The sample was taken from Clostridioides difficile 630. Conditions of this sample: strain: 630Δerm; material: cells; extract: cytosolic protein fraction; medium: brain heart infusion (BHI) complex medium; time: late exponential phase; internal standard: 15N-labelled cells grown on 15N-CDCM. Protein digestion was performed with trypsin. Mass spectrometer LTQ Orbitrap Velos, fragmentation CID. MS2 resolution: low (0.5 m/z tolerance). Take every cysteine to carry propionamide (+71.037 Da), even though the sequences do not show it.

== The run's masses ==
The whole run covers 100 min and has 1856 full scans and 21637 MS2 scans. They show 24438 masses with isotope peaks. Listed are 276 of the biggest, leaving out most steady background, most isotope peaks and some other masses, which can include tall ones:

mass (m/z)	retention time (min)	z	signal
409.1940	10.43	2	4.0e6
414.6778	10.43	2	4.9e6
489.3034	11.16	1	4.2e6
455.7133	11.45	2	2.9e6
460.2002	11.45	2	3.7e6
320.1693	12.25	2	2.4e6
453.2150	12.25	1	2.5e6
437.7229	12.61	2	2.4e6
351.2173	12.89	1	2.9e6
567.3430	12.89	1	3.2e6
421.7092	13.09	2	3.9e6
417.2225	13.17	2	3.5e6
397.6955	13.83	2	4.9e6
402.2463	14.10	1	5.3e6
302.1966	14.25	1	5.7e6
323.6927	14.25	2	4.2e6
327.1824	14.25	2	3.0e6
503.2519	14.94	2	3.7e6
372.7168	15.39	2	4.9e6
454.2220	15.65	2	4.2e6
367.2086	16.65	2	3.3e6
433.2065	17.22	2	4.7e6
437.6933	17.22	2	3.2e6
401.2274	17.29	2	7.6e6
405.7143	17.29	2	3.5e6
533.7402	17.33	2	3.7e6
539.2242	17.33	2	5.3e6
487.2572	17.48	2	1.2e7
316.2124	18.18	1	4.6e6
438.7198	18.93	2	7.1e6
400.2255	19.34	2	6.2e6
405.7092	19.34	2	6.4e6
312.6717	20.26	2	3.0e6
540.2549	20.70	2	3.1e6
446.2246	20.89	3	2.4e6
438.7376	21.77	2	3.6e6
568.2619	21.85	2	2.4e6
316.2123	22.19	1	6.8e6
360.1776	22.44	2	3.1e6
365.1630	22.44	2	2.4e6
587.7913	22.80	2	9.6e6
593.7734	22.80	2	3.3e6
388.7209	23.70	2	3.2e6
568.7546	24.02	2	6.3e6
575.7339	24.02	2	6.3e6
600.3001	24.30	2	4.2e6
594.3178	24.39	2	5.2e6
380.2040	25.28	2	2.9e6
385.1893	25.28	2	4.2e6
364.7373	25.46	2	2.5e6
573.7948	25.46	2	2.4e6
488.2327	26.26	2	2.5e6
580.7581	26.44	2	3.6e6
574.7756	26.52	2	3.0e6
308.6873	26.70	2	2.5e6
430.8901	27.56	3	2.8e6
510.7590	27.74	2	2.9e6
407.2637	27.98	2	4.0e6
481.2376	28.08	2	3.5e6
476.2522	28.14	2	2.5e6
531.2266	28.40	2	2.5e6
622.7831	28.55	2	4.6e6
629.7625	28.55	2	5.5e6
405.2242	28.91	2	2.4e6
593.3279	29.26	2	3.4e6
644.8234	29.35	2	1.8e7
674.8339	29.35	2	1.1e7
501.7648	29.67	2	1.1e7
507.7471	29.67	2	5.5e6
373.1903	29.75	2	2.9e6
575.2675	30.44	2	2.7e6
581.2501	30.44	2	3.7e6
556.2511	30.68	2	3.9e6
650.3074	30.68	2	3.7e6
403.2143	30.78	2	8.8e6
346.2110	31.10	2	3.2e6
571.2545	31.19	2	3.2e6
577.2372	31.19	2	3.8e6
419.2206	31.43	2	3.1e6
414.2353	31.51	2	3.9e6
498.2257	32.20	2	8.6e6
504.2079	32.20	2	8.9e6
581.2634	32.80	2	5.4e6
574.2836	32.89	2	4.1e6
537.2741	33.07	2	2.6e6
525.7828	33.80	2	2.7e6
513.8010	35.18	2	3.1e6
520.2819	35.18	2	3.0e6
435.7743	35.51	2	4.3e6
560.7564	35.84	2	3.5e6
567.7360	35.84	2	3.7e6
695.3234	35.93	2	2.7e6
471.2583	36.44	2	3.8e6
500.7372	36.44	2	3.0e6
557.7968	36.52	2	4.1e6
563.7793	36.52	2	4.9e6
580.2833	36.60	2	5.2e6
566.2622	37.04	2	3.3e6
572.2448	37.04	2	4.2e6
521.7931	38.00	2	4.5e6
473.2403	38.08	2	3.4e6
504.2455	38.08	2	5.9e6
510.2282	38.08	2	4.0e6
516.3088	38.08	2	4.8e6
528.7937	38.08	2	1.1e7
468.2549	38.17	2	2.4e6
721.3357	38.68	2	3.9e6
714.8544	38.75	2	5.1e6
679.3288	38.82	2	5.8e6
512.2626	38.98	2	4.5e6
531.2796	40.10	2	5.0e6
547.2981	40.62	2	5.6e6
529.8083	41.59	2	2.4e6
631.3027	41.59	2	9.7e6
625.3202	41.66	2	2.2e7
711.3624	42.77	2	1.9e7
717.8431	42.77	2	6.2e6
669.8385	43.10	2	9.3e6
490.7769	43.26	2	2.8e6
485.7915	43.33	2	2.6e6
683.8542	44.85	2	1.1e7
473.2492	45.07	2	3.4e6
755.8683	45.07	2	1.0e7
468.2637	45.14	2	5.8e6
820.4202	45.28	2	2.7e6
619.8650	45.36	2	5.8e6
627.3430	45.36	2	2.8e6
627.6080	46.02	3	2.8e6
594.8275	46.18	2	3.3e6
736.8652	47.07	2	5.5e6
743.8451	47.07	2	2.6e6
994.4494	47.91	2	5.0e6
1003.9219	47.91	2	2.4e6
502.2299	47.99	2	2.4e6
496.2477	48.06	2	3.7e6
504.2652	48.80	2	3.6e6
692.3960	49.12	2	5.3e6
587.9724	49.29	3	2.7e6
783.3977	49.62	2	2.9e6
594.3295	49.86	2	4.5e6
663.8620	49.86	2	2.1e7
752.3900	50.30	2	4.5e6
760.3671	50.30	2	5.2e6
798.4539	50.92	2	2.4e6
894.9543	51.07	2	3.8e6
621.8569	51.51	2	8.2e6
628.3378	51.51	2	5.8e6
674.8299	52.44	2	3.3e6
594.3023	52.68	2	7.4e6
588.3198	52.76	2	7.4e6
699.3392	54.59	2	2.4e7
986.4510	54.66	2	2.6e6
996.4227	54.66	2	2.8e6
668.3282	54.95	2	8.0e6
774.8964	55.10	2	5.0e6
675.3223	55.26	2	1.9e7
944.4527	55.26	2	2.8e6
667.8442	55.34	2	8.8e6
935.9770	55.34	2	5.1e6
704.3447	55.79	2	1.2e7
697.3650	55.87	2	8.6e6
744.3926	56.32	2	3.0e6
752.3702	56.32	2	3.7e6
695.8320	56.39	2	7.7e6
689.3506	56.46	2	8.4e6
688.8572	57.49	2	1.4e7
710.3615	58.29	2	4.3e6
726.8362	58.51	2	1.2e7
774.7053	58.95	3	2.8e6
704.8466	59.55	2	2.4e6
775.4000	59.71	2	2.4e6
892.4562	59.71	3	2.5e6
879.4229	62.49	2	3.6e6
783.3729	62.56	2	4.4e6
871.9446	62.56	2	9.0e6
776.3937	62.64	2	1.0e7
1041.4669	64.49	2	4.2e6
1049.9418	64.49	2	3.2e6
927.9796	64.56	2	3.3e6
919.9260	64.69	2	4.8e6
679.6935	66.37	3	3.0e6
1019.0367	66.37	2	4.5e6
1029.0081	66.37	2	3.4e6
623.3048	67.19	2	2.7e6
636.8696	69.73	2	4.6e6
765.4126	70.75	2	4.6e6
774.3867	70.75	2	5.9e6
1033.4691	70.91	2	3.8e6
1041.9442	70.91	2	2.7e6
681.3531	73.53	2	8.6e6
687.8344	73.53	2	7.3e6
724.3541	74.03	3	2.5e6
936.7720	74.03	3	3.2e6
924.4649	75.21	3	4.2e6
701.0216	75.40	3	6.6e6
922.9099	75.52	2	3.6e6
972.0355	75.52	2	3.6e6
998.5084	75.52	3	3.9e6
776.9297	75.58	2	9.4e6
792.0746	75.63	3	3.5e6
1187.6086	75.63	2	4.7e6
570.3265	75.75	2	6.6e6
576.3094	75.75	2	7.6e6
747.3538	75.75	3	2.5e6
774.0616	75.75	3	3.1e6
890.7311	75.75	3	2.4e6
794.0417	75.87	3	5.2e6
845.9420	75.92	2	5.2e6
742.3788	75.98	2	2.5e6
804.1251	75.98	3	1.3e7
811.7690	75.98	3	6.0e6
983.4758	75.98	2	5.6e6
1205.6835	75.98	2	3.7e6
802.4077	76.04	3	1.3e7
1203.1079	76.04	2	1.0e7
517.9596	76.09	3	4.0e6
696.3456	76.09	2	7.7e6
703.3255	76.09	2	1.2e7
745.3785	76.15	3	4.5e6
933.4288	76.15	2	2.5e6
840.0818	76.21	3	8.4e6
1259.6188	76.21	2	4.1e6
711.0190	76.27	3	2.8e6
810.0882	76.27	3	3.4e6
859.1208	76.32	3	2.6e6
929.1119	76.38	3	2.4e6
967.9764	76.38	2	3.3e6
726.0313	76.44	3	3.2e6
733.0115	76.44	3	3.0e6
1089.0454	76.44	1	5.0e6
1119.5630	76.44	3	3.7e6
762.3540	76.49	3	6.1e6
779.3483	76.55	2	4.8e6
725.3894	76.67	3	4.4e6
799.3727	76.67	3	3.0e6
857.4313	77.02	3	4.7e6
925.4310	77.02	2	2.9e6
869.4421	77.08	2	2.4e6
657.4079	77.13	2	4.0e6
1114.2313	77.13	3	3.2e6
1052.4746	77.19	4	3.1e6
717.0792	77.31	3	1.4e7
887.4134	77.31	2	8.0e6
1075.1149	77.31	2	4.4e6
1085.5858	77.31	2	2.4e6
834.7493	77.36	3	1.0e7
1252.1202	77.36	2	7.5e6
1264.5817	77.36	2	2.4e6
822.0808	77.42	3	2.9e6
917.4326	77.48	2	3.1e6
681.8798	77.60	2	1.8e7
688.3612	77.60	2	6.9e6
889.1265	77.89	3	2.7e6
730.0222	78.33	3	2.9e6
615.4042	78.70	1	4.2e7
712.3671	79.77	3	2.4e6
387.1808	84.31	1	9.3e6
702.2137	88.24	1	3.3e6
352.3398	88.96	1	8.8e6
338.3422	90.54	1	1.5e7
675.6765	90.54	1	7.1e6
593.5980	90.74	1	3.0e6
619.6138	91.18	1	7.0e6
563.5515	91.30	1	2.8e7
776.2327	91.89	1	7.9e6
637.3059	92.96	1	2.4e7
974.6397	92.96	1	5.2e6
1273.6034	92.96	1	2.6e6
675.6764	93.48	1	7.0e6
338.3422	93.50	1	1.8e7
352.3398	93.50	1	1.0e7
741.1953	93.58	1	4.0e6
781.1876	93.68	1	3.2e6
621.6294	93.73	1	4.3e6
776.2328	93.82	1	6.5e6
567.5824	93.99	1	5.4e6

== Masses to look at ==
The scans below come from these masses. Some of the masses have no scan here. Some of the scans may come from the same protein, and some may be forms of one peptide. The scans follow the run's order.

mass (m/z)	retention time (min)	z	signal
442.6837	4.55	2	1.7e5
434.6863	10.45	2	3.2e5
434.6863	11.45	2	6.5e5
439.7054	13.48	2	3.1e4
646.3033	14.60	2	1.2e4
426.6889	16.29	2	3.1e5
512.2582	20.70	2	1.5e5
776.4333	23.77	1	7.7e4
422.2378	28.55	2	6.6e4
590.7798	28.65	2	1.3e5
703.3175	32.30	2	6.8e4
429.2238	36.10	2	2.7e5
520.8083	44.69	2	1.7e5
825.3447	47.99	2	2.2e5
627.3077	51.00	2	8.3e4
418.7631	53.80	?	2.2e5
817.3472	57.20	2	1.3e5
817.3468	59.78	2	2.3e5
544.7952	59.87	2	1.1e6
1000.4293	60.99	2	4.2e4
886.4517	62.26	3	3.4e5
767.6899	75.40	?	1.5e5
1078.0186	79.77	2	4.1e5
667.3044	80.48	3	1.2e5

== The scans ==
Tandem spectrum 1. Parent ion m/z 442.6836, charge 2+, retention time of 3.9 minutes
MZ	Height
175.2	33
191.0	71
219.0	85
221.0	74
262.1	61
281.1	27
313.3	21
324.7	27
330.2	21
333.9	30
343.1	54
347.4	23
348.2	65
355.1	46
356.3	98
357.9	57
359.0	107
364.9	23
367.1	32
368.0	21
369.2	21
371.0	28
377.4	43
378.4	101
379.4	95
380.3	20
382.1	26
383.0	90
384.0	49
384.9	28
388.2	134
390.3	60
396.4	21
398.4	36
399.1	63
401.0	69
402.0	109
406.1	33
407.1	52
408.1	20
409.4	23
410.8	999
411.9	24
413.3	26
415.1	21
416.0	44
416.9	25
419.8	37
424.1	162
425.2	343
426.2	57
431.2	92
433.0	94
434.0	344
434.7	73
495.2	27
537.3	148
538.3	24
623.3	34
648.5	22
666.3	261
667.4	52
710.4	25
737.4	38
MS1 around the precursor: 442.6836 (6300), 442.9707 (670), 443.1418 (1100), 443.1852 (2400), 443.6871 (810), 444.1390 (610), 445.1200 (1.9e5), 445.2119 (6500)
Possible sequences:
1. M[+15.9949]AEM[+15.9949]QSR | confident
Fragment annotation:
  175.2 y(1)
  191.0 a(2)
  219.0 b(2)
  262.1 y(2)
  330.2 b(3)-18
  348.2 b(3)
  390.3 y(3)
  434.0 parent-18^2
  495.2 b(4)
  537.3 y(4)
  538.3 y(4)+i
  623.3 b(5)
  666.3 y(5)
  667.4 y(5)+i
  710.4 b(6)
  737.4 y(6)

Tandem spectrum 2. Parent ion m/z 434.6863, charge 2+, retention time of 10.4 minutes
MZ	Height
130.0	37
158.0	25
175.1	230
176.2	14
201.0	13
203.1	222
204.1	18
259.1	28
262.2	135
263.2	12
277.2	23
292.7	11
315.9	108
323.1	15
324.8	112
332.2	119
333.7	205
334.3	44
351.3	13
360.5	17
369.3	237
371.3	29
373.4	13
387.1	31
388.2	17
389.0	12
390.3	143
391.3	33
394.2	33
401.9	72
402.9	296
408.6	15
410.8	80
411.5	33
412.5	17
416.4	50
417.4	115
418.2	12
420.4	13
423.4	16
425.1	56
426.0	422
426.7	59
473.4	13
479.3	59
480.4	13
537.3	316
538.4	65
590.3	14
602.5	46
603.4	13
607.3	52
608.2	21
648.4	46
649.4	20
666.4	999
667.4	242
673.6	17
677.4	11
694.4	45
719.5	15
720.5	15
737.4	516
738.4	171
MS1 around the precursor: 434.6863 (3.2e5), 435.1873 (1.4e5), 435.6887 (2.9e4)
Compared with scan 1, this peptide measures about 15.99 Da lighter. The peaks in common include that scan's y(2), y(3), y(4), y(5) and y(6). Moved by the same mass: that scan's b(2) to 203.1, b(3) to 332.2, b(4) to 479.3, b(5) to 607.3, b(6) to 694.4.
Possible sequences:
1. MAEM[+15.9949]QSR | confident
Fragment annotation:
  175.1 y(1) or a(2)
  203.1 b(2)
  262.2 y(2)
  324.8 y(5)-18^2
  332.2 b(3)
  333.7 y(5)^2
  369.3 y(6)^2
  390.3 y(3)
  391.3 y(3)+i
  426.0 parent-18^2
  479.3 b(4)
  480.4 b(4)+i
  537.3 y(4)
  538.4 y(4)+i
  607.3 b(5)
  608.2 b(5)+i
  648.4 y(5)-18
  649.4 y(5)-18+i
  666.4 y(5)
  667.4 y(5)+i
  694.4 b(6)
  737.4 y(6)
  738.4 y(6)+i

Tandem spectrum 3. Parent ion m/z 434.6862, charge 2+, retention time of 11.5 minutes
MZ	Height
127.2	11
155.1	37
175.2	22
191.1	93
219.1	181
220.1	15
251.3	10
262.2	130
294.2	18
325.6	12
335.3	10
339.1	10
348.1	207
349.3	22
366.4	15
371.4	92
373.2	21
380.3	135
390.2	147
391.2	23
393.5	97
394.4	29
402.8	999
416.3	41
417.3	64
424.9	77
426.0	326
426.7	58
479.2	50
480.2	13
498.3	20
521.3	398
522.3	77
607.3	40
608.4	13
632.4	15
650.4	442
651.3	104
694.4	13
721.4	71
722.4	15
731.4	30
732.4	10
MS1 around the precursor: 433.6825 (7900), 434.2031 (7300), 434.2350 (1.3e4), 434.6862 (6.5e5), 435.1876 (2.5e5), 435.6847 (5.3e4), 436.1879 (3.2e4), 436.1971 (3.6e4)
Same precursor as scan 2. A modification may sit on another residue here, which would move the fragments between the two sites. Shared peaks include scan 2's b(4), b(5), y(2) and y(3).
Possible sequences:
1. M[+15.9949]AEMQSR | confident
Fragment annotation:
  175.2 y(1)
  191.1 a(2)
  219.1 b(2)
  262.2 y(2)
  348.1 b(3)
  373.2 y(3)-17
  390.2 y(3)
  391.2 y(3)+i
  426.0 parent-18^2
  479.2 b(4)
  480.2 b(4)+i
  521.3 y(4)
  522.3 y(4)+i
  607.3 b(5)
  608.4 b(5)+i
  650.4 y(5)
  651.3 y(5)+i
  721.4 y(6)
  722.4 y(6)+i

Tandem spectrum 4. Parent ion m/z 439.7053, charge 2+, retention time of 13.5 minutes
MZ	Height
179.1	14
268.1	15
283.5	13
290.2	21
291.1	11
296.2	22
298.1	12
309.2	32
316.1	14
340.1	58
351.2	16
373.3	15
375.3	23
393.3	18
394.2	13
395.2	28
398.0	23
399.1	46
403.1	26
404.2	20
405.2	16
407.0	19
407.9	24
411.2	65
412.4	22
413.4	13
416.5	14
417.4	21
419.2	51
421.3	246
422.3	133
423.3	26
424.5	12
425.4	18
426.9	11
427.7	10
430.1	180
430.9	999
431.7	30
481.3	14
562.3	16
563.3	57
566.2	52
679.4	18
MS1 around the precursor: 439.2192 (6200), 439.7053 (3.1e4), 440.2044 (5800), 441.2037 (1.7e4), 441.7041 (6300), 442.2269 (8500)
Possible sequences:
1. QAIM[+15.9949]EDR | confident
Fragment annotation:
  290.2 y(2)
  296.2 b(3)-17
  419.2 y(3)
  430.9 parent-18^2
  566.2 y(4)

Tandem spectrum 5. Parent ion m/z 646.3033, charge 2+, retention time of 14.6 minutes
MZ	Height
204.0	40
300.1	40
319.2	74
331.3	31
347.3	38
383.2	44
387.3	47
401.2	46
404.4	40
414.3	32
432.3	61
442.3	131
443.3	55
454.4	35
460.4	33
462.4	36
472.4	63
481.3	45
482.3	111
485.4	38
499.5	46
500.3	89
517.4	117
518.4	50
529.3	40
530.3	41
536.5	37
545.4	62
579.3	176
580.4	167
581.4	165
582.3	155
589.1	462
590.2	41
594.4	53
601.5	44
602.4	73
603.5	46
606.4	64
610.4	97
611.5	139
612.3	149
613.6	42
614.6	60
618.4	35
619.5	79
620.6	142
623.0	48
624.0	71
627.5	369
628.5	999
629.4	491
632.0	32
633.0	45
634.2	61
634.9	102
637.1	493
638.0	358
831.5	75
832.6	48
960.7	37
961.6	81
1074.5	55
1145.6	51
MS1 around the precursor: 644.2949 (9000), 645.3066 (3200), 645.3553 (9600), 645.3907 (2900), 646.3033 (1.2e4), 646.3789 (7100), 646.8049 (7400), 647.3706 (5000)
Possible sequences:
1. DSEENKEEIAK | confident
Fragment annotation:
  331.3 y(3)
  442.3 y(4)-18
  460.4 y(4)
  545.4 y(9)^2
  589.1 y(10)^2 or y(5)
  637.1 parent-18^2
  831.5 y(7)
  960.7 y(8)
  961.6 b(8)
  1074.5 b(9)
  1145.6 b(10)

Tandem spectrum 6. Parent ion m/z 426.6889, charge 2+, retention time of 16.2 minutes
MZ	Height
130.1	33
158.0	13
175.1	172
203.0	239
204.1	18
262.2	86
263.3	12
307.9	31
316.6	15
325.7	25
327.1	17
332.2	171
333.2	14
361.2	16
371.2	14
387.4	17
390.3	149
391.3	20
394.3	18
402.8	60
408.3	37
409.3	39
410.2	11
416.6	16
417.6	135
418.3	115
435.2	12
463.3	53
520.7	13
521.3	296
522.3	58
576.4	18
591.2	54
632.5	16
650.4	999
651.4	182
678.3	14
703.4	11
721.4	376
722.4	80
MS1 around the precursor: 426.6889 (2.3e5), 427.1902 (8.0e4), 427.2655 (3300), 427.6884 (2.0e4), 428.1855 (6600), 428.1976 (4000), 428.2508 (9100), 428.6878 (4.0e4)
Against scan 3, the neutral mass is about 15.99 Da lighter. Recurring here: that scan's y(2), y(3), y(4), y(5) and y(6). Moved by the same mass: that scan's b(2) to 203.0, b(3) to 332.2, b(4) to 463.3, b(5) to 591.2.
Possible sequences:
1. MAEMQSR | confident
Fragment annotation:
  175.1 y(1) or a(2)
  203.0 b(2)
  262.2 y(2)
  325.7 y(5)^2
  332.2 b(3)
  390.3 y(3)
  391.3 y(3)+i
  417.6 parent-18^2
  463.3 b(4)
  521.3 y(4)
  522.3 y(4)+i
  591.2 b(5)
  650.4 y(5)
  651.4 y(5)+i
  678.3 b(6)
  721.4 y(6)
  722.4 y(6)+i

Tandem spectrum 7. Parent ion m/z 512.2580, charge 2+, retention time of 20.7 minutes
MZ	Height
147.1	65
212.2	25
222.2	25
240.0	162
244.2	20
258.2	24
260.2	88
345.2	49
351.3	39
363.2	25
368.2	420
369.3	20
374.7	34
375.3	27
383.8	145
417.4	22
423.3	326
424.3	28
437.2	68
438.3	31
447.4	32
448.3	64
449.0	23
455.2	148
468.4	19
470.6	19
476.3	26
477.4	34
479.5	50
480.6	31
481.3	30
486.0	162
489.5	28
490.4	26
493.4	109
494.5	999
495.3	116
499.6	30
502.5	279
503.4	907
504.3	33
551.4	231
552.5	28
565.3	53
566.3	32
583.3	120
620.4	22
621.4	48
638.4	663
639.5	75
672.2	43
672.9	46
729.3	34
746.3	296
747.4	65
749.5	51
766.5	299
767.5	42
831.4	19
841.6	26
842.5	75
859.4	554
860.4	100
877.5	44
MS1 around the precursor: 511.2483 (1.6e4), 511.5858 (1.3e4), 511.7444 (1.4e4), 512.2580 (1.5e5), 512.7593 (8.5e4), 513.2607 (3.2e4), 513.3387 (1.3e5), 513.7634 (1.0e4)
Possible sequences:
1. EQQSQYIK | confident
Fragment annotation:
  147.1 y(1)
  240.0 b(2)-18
  258.2 b(2)
  260.2 y(2)
  368.2 b(3)-18
  383.8 y(6)^2
  423.3 y(3)
  424.3 y(3)+i
  455.2 b(4)-18
  503.4 parent-18^2
  551.4 y(4)
  552.5 y(4)+i
  583.3 b(5)-18
  620.4 y(5)-18
  621.4 y(5)-17
  638.4 y(5)
  639.5 y(5)+i
  746.3 b(6)-18
  749.5 y(6)-17
  766.5 y(6)
  767.5 y(6)+i
  859.4 b(7)-18

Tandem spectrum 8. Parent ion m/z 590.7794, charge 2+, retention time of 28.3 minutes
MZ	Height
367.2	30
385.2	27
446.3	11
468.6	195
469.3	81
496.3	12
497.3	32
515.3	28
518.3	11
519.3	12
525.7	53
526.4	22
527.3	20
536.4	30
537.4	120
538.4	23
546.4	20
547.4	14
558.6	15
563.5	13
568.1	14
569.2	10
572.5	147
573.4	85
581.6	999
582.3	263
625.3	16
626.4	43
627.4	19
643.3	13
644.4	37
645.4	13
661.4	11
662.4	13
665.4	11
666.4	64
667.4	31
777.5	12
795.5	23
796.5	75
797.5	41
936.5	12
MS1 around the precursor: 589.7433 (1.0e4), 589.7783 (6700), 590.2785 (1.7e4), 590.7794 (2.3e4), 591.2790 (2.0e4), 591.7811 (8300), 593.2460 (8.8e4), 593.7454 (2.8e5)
Possible sequences: not identified

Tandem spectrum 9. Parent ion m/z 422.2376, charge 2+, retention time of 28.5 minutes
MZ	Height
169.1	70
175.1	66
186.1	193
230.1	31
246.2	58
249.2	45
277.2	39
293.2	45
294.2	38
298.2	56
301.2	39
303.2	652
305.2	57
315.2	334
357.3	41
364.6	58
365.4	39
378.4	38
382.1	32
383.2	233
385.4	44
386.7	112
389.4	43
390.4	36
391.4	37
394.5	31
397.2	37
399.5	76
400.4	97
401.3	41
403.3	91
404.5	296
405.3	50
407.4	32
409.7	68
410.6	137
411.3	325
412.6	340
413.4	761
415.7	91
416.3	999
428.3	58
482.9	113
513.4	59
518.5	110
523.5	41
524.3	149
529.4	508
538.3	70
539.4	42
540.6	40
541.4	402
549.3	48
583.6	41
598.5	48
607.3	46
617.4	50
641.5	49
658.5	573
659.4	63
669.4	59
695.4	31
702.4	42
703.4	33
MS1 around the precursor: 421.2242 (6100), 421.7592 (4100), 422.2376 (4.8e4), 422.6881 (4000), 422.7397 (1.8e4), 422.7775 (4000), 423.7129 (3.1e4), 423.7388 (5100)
Possible sequences:
1. ANEILGAR | fairly confident
Fragment annotation:
  169.1 b(2)-17
  175.1 y(1)
  186.1 b(2)
  246.2 y(2)
  298.2 b(3)-17
  303.2 y(3)
  315.2 b(3)
  386.7 y(7)^2
  413.4 parent-18^2
  416.3 y(4)
  428.3 b(4)
  524.3 b(5)-17
  529.4 y(5)
  541.4 b(5)
  598.5 b(6)
  658.5 y(6)
  659.4 y(6)+i
  669.4 b(7)

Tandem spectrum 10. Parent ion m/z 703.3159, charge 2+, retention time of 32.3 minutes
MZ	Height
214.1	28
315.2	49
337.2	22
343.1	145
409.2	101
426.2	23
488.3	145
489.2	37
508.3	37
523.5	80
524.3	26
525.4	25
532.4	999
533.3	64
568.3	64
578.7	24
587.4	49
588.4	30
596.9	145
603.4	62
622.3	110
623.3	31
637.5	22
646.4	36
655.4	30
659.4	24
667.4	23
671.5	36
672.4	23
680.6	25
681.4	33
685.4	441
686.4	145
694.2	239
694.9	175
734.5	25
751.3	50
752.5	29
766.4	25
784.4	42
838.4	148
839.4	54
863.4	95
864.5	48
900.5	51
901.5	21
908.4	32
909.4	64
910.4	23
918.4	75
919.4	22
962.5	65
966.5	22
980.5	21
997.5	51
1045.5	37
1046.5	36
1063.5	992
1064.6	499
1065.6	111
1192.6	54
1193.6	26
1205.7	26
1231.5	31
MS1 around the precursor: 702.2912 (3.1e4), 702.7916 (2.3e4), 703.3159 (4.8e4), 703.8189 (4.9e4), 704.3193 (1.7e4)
Possible sequences: no peptide assigned

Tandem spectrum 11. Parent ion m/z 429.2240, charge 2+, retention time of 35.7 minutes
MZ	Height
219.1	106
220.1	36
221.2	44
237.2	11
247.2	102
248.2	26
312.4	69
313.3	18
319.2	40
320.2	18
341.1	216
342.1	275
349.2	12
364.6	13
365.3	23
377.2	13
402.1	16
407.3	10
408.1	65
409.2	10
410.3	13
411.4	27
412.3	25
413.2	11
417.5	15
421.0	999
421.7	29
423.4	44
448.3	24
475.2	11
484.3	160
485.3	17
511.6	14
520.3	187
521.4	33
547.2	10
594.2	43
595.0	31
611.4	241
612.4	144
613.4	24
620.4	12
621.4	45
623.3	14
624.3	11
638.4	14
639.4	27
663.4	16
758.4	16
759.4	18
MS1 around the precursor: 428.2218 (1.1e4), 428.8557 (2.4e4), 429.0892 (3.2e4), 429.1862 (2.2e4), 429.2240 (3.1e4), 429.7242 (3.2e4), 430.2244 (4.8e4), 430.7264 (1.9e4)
Possible sequences:
1. VFYVSDK | tentative
Fragment annotation:
  219.1 a(2)
  247.2 b(2)
  448.3 y(4)
  611.4 y(5)

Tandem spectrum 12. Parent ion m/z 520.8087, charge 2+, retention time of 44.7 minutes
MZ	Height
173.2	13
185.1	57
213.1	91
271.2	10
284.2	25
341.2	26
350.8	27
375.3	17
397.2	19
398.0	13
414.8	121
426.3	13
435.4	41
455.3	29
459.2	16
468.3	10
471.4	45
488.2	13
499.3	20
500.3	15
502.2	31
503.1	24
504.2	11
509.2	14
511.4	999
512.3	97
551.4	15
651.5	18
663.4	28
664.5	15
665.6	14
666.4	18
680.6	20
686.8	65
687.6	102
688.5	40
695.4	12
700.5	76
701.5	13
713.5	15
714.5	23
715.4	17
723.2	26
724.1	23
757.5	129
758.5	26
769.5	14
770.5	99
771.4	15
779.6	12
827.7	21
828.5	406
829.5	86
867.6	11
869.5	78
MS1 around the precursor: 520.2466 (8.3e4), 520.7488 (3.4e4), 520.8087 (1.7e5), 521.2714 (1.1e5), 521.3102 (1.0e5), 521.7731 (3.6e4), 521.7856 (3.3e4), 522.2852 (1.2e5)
Possible sequences:
1. VLAGPDIISR | confident
Fragment annotation:
  185.1 a(2)
  213.1 b(2)
  284.2 b(3)
  341.2 b(4)
  350.8 y(6)^2
  414.8 y(8)^2
  511.4 parent-18^2
  700.5 y(6)
  701.5 y(6)+i
  757.5 y(7)
  758.5 y(7)+i
  828.5 y(8)
  829.5 y(8)+i

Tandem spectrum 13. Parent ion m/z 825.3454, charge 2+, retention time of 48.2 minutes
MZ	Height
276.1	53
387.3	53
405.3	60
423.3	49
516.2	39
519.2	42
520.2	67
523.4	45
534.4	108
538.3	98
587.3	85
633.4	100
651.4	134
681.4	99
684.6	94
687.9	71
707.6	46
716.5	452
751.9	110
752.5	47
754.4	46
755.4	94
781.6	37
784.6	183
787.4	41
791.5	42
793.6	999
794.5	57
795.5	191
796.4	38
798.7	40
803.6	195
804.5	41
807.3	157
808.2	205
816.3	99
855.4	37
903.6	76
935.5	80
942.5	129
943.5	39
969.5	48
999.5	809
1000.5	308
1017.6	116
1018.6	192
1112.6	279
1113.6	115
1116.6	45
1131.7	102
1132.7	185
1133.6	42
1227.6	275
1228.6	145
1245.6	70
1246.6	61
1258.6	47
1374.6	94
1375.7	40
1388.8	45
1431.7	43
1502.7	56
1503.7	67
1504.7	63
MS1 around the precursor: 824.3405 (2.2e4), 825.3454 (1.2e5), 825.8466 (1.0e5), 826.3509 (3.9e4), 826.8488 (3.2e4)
Possible sequences:
1. FAGM[+15.9949]DLGM[+15.9949]NFEEEK | confident
Fragment annotation:
  387.3 y(3)-18
  423.3 b(4)
  516.2 y(4)-18
  520.2 b(5)-18
  534.4 y(4)
  538.3 b(5)
  633.4 b(6)-18
  651.4 b(6)
  681.4 y(5)
  687.9 y(11)^2
  716.5 y(12)^2
  751.9 y(13)^2
  795.5 y(6)
  796.4 y(6)+i
  816.3 parent-18^2
  855.4 b(8)
  942.5 y(7)
  943.5 y(7)+i
  969.5 b(9)
  999.5 y(8)
  1000.5 y(8)+i
  1112.6 y(9)
  1113.6 y(9)+i
  1116.6 b(10)
  1227.6 y(10)
  1228.6 y(10)+i
  1245.6 b(11)
  1246.6 b(11)+i
  1374.6 y(11) or b(12)
  1431.7 y(12)
  1502.7 y(13)
  1503.7 b(13)
  1504.7 b(13)+i

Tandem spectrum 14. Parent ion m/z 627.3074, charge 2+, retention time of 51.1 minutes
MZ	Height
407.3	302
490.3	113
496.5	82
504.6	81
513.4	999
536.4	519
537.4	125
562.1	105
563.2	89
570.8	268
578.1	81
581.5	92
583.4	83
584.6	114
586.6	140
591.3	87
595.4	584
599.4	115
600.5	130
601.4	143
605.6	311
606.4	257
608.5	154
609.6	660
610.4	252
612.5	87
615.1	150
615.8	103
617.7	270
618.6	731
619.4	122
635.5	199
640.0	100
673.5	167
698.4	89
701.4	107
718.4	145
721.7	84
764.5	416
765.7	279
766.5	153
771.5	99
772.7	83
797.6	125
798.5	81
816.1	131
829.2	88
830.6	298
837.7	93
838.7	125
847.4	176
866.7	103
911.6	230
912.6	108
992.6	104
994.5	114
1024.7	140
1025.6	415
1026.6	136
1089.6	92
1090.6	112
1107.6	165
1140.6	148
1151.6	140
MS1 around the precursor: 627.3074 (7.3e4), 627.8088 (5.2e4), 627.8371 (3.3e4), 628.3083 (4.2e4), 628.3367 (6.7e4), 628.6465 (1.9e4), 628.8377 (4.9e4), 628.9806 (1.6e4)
Possible sequences:
1. LDNM[+15.9949]EVEFLK | confident
Fragment annotation:
  407.3 y(3)
  490.3 b(4)
  513.4 y(8)^2
  536.4 y(4)
  537.4 y(4)+i
  570.8 y(9)^2
  618.6 parent-18^2
  635.5 y(5)
  701.4 b(6)-17
  718.4 b(6)
  764.5 y(6)
  847.4 b(7)
  911.6 y(7)
  912.6 y(7)+i
  994.5 b(8)
  1025.6 y(8)
  1026.6 y(8)+i
  1089.6 b(9)-18
  1090.6 b(9)-17
  1107.6 b(9)
  1140.6 y(9)

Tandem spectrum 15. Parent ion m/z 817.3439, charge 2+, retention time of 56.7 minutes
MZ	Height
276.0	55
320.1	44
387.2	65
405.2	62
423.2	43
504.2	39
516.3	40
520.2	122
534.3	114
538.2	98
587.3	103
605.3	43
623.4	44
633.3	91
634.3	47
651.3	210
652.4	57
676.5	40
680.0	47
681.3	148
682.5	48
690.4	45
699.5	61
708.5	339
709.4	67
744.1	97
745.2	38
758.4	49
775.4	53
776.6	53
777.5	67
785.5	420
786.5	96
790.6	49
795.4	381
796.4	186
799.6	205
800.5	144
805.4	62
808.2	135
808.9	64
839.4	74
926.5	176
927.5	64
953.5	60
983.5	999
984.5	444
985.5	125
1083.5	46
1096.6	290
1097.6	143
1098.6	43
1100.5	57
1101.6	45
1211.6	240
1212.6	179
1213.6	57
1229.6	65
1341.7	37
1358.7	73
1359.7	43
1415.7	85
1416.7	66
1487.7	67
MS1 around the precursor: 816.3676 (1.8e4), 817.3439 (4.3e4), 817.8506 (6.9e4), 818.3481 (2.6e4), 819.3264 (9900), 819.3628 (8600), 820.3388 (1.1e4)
Compared with scan 13, this peptide measures about 16.00 Da lighter. The peaks in common include that scan's b(4), b(5), b(6), y(4), y(5) and y(6). Moved by the same mass: scan 13's b(8) to 839.4, b(9) to 953.5, b(10) to 1100.5, b(11) to 1229.6, b(13) to 1487.7.
Possible sequences:
1. FAGM[+15.9949]DLGMNFEEEK | confident
Fragment annotation:
  387.2 y(3)-18
  423.2 b(4)
  516.3 y(4)-18
  520.2 b(5)-18
  534.3 y(4)
  538.2 b(5)
  623.4 a(6)
  633.3 b(6)-18
  651.3 b(6)
  652.4 b(6)+i
  680.0 y(11)^2
  681.3 y(5)
  682.5 y(5)+i
  690.4 b(7)-18
  708.5 y(12)^2 or b(7)
  744.1 y(13)^2
  795.4 y(6)
  796.4 y(6)+i
  839.4 b(8)
  926.5 y(7)
  927.5 y(7)+i
  953.5 b(9)
  983.5 y(8)
  984.5 y(8)+i
  1083.5 b(10)-17
  1096.6 y(9)
  1097.6 y(9)+i
  1100.5 b(10)
  1101.6 b(10)+i
  1211.6 y(10)
  1212.6 y(10)+i
  1229.6 b(11)
  1415.7 y(12)
  1416.7 y(12)+i
  1487.7 b(13)

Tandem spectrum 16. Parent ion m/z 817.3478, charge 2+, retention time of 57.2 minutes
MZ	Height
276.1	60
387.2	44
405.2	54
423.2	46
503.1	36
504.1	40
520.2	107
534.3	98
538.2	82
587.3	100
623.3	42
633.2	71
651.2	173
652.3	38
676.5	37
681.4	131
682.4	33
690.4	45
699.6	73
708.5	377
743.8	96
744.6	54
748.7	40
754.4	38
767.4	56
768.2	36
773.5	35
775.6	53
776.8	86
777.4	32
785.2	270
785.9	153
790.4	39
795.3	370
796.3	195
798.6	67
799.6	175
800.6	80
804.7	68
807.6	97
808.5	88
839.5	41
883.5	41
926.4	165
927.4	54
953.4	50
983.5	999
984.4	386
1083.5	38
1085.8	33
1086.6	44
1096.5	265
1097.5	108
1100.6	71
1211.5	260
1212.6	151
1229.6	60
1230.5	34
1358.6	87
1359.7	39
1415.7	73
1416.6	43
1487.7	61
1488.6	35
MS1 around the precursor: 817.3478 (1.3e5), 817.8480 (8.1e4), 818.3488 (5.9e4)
Same precursor as scan 15 and at about the same time. Recurring here: scan 15's y(5), y(6), y(7), y(8), y(9), y(10), y(12) and y(13)^2.
Possible sequences:
1. FAGM[+15.9949]DLGMNFEEEK | confident
Fragment annotation:
  387.2 y(3)-18
  423.2 b(4)
  520.2 b(5)-18
  534.3 y(4)
  538.2 b(5)
  623.3 a(6)
  633.2 b(6)-18
  651.2 b(6)
  652.3 b(6)+i
  681.4 y(5)
  682.4 y(5)+i
  690.4 b(7)-18
  708.5 y(12)^2 or b(7)
  743.8 y(13)^2
  777.4 y(6)-18
  795.3 y(6)
  796.3 y(6)+i
  839.5 b(8)
  926.4 y(7)
  927.4 y(7)+i
  953.4 b(9)
  983.5 y(8)
  984.4 y(8)+i
  1083.5 b(10)-17
  1096.5 y(9)
  1097.5 y(9)+i
  1100.6 b(10)
  1211.5 y(10)
  1212.6 y(10)+i
  1229.6 b(11)
  1230.5 b(11)+i
  1358.6 y(11) or b(12)
  1415.7 y(12)
  1416.6 y(12)+i
  1487.7 b(13)
  1488.6 b(13)+i

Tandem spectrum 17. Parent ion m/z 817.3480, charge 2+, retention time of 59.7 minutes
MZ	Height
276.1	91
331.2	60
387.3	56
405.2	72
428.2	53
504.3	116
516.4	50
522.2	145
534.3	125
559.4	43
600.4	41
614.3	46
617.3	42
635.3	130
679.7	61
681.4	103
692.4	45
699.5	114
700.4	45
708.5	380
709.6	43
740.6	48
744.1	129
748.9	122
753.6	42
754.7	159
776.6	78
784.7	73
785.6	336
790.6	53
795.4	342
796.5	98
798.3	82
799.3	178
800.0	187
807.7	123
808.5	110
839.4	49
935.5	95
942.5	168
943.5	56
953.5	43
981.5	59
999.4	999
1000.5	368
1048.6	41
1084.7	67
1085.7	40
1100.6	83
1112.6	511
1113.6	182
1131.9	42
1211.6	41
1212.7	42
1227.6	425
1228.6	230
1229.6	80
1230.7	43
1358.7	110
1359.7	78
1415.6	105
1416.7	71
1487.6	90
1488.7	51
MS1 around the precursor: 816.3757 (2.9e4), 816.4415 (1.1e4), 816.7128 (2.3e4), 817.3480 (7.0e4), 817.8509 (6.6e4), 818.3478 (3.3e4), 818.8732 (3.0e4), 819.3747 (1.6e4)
The same precursor as scan 16, but 3 min later. A modification may sit on another residue here, which would move the fragments between the two sites. Shared peaks include scan 16's b(10), b(11), b(13), y(4), y(5), y(6), y(12) and y(13)^2.
Possible sequences:
1. FAGMDLGM[+15.9949]NFEEEK | confident
Fragment annotation:
  276.1 b(3) or y(2)
  387.3 y(3)-18
  405.2 y(3)
  504.3 b(5)-18
  516.4 y(4)-18
  522.2 b(5)
  534.3 y(4)
  614.3 y(10)^2
  617.3 b(6)-18
  635.3 b(6)
  681.4 y(5)
  692.4 b(7)
  699.5 y(12)-18^2
  708.5 y(12)^2
  744.1 y(13)^2
  795.4 y(6)
  796.5 y(6)+i
  839.4 b(8)
  935.5 b(9)-18
  942.5 y(7)
  943.5 y(7)+i
  953.5 b(9)
  981.5 y(8)-18
  999.4 y(8)
  1000.5 y(8)+i
  1100.6 b(10)
  1112.6 y(9)
  1113.6 y(9)+i
  1211.6 b(11)-18
  1212.7 b(11)-17
  1227.6 y(10)
  1228.6 y(10)+i
  1229.6 b(11)
  1230.7 b(11)+i
  1358.7 y(11) or b(12)
  1415.6 y(12)
  1416.7 y(12)+i
  1487.6 b(13)
  1488.7 b(13)+i

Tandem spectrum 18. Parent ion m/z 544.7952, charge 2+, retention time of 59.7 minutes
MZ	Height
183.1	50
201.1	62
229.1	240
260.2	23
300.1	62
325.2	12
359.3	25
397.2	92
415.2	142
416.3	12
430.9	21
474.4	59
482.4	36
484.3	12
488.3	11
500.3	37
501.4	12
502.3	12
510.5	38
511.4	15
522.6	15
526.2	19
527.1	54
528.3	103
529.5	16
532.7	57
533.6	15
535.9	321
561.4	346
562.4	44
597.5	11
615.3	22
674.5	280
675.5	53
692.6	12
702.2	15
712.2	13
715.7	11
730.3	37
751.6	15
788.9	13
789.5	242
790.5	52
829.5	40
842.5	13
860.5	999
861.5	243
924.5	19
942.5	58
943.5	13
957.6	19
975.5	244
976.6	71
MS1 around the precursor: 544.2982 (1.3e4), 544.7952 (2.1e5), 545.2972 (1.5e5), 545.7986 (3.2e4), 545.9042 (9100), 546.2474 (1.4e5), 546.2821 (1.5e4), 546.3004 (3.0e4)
Possible sequences:
1. IDADLSDVLK | confident
Fragment annotation:
  201.1 a(2)
  229.1 b(2)
  260.2 y(2)
  300.1 b(3)
  359.3 y(3)
  397.2 b(4)-18
  415.2 b(4)
  416.3 b(4)+i
  430.9 y(8)^2
  474.4 y(4)
  500.3 a(5)
  510.5 b(5)-18
  511.4 b(5)-18+i
  528.3 b(5)
  529.5 b(5)+i
  535.9 parent-18^2
  561.4 y(5)
  562.4 y(5)+i
  615.3 b(6)
  674.5 y(6)
  675.5 y(6)+i
  730.3 b(7)
  789.5 y(7)
  790.5 y(7)+i
  829.5 b(8)
  860.5 y(8)
  861.5 y(8)+i
  942.5 b(9)
  943.5 b(9)+i
  975.5 y(9)
  976.6 y(9)+i

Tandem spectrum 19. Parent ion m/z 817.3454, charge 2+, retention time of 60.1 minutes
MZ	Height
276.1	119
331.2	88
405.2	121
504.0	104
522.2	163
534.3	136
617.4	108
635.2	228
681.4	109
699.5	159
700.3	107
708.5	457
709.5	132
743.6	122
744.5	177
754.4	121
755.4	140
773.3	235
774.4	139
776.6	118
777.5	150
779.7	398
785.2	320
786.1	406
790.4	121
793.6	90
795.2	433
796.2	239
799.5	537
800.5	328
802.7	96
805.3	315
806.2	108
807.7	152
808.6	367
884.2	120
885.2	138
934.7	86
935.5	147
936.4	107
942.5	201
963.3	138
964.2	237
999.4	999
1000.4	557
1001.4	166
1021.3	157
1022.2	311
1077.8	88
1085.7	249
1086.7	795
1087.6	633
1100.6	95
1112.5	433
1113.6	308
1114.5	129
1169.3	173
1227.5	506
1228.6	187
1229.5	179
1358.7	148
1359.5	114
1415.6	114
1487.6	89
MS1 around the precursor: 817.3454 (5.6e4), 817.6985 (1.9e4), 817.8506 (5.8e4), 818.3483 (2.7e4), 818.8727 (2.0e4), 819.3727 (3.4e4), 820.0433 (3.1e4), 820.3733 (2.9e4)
Same precursor as scan 15, but 3 min later. A modification may sit on another residue here, which would move the fragments between the two sites. Shared peaks include that scan's b(10), b(11), b(13), y(4), y(5), y(6) and y(12).
Possible sequences:
1. FAGMDLGM[+15.9949]NFEEEK | confident
Fragment annotation:
  276.1 y(2) or b(3)
  405.2 y(3)
  522.2 b(5)
  534.3 y(4)
  617.4 b(6)-18
  635.2 b(6)
  681.4 y(5)
  699.5 y(12)-18^2
  708.5 y(12)^2
  795.2 y(6)
  796.2 y(6)+i
  808.6 parent-18^2
  942.5 y(7)
  999.4 y(8)
  1000.4 y(8)+i
  1100.6 b(10)
  1112.5 y(9)
  1113.6 y(9)+i
  1227.5 y(10)
  1228.6 y(10)+i
  1229.5 b(11)
  1358.7 y(11) or b(12)
  1415.6 y(12)
  1487.6 b(13)

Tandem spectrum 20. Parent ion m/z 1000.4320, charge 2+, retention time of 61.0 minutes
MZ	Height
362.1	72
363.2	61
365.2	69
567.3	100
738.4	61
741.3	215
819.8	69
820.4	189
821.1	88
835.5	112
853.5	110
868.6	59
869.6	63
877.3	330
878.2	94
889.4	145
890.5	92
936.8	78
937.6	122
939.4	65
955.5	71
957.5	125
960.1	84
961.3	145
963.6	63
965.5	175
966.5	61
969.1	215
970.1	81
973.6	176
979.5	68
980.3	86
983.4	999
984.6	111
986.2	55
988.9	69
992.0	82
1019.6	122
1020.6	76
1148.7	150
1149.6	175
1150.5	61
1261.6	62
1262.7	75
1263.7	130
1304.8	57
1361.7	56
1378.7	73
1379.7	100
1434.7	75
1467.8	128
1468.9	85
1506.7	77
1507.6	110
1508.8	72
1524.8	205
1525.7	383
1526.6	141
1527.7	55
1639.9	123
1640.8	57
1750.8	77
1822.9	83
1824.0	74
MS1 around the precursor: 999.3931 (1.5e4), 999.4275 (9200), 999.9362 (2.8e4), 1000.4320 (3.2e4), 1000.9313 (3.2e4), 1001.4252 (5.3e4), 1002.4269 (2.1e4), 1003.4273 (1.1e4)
Possible sequences: unidentified

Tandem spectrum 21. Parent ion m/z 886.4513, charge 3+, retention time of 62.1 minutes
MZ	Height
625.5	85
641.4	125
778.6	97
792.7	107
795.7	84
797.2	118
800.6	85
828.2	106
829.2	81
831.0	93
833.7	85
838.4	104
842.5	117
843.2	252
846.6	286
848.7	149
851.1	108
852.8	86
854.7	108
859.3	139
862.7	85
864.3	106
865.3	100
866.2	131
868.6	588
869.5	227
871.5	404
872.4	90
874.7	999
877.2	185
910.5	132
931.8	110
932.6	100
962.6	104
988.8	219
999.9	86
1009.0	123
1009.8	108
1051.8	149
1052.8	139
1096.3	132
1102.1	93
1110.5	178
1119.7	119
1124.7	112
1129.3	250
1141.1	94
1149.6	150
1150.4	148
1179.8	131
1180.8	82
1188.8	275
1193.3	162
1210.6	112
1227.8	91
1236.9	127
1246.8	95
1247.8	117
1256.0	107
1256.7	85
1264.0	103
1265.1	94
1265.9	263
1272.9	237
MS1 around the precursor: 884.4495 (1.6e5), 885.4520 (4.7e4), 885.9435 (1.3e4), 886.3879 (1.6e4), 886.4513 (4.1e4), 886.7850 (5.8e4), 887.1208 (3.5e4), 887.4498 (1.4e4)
Possible sequences: not identified

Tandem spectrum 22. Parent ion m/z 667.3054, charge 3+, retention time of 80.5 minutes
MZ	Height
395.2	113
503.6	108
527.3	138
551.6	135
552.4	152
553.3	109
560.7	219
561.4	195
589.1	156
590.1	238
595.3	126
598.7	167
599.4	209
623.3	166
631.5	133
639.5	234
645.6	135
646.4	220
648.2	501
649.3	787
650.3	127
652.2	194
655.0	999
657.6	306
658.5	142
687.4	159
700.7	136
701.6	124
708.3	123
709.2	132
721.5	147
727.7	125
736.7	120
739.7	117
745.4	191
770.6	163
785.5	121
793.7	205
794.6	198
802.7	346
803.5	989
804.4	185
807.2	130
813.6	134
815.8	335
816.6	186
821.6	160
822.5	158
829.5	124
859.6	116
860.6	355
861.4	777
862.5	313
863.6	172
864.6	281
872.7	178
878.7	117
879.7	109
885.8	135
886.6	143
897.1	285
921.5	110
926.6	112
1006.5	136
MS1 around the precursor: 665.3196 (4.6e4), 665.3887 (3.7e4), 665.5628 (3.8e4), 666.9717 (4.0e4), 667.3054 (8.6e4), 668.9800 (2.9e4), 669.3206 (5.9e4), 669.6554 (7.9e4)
Possible sequences: no peptide assigned

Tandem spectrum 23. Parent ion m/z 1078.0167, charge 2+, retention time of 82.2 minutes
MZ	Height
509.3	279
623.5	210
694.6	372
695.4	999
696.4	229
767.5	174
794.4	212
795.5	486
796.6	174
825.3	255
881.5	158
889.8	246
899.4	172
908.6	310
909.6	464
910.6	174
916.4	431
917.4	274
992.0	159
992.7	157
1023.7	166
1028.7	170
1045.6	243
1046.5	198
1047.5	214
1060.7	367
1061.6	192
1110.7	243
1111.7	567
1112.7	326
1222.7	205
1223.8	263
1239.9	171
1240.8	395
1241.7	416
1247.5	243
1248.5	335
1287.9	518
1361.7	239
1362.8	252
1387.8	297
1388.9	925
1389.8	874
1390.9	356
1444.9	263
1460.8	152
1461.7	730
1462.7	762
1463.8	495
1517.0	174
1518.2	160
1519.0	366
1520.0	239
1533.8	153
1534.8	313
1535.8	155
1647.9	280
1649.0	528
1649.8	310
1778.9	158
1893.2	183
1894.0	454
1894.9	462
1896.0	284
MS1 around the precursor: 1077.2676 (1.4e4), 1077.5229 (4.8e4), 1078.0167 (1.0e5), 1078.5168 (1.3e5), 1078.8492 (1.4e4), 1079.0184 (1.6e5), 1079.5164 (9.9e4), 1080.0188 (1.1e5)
Possible sequences: none found

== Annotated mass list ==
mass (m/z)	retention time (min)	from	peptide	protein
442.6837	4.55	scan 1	M[+15.9949]AEM[+15.9949]QSR	htpG
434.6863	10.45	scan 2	MAEM[+15.9949]QSR	htpG
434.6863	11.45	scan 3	M[+15.9949]AEMQSR	htpG
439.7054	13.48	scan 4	QAIM[+15.9949]EDR	tgt
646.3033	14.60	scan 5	DSEENKEEIAK	htpG
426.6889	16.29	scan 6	MAEMQSR	htpG
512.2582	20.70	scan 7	EQQSQYIK	htpG
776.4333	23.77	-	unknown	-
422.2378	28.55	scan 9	ANEILGAR	tgt
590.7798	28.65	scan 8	unknown	-
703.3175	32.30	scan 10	unknown	-
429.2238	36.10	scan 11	VFYVSDK (uncertain)	htpG, if the peptide is right
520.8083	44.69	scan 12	VLAGPDIISR	rnj
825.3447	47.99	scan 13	FAGM[+15.9949]DLGM[+15.9949]NFEEEK	htpG
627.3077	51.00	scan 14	LDNM[+15.9949]EVEFLK	rnj
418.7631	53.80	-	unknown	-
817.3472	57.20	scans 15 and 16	FAGM[+15.9949]DLGMNFEEEK	htpG
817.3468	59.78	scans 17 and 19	FAGMDLGM[+15.9949]NFEEEK	htpG
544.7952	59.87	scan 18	IDADLSDVLK	htpG
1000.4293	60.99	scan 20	unknown	-
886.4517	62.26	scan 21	unknown	-
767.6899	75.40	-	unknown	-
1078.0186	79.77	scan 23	unknown	-
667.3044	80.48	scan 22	unknown	-

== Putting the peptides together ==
- Scans 1, 2, 3, 5, 6, 7, 13, 15, 16, 17, 18 and 19: 5 peptides of Heat shock protein 90 (Heat shock protein HtpG)(High temperature protein G) (htpG, Q18D10). These scans cover residues 450-457, 493-502, 509-519 and 558-578 of its 645 residues. Scan 11 may belong here too.
- Scans 4 and 9: 2 peptides of Queuine tRNA-ribosyltransferase (tgt, Q183P1). These scans cover residues 325-332 and 351-357 of its 373 residues.
- Scans 12 and 14: 2 peptides of Ribonuclease J (rnj, Q18BF6). These scans cover residues 131-140 and 483-492 of its 558 residues.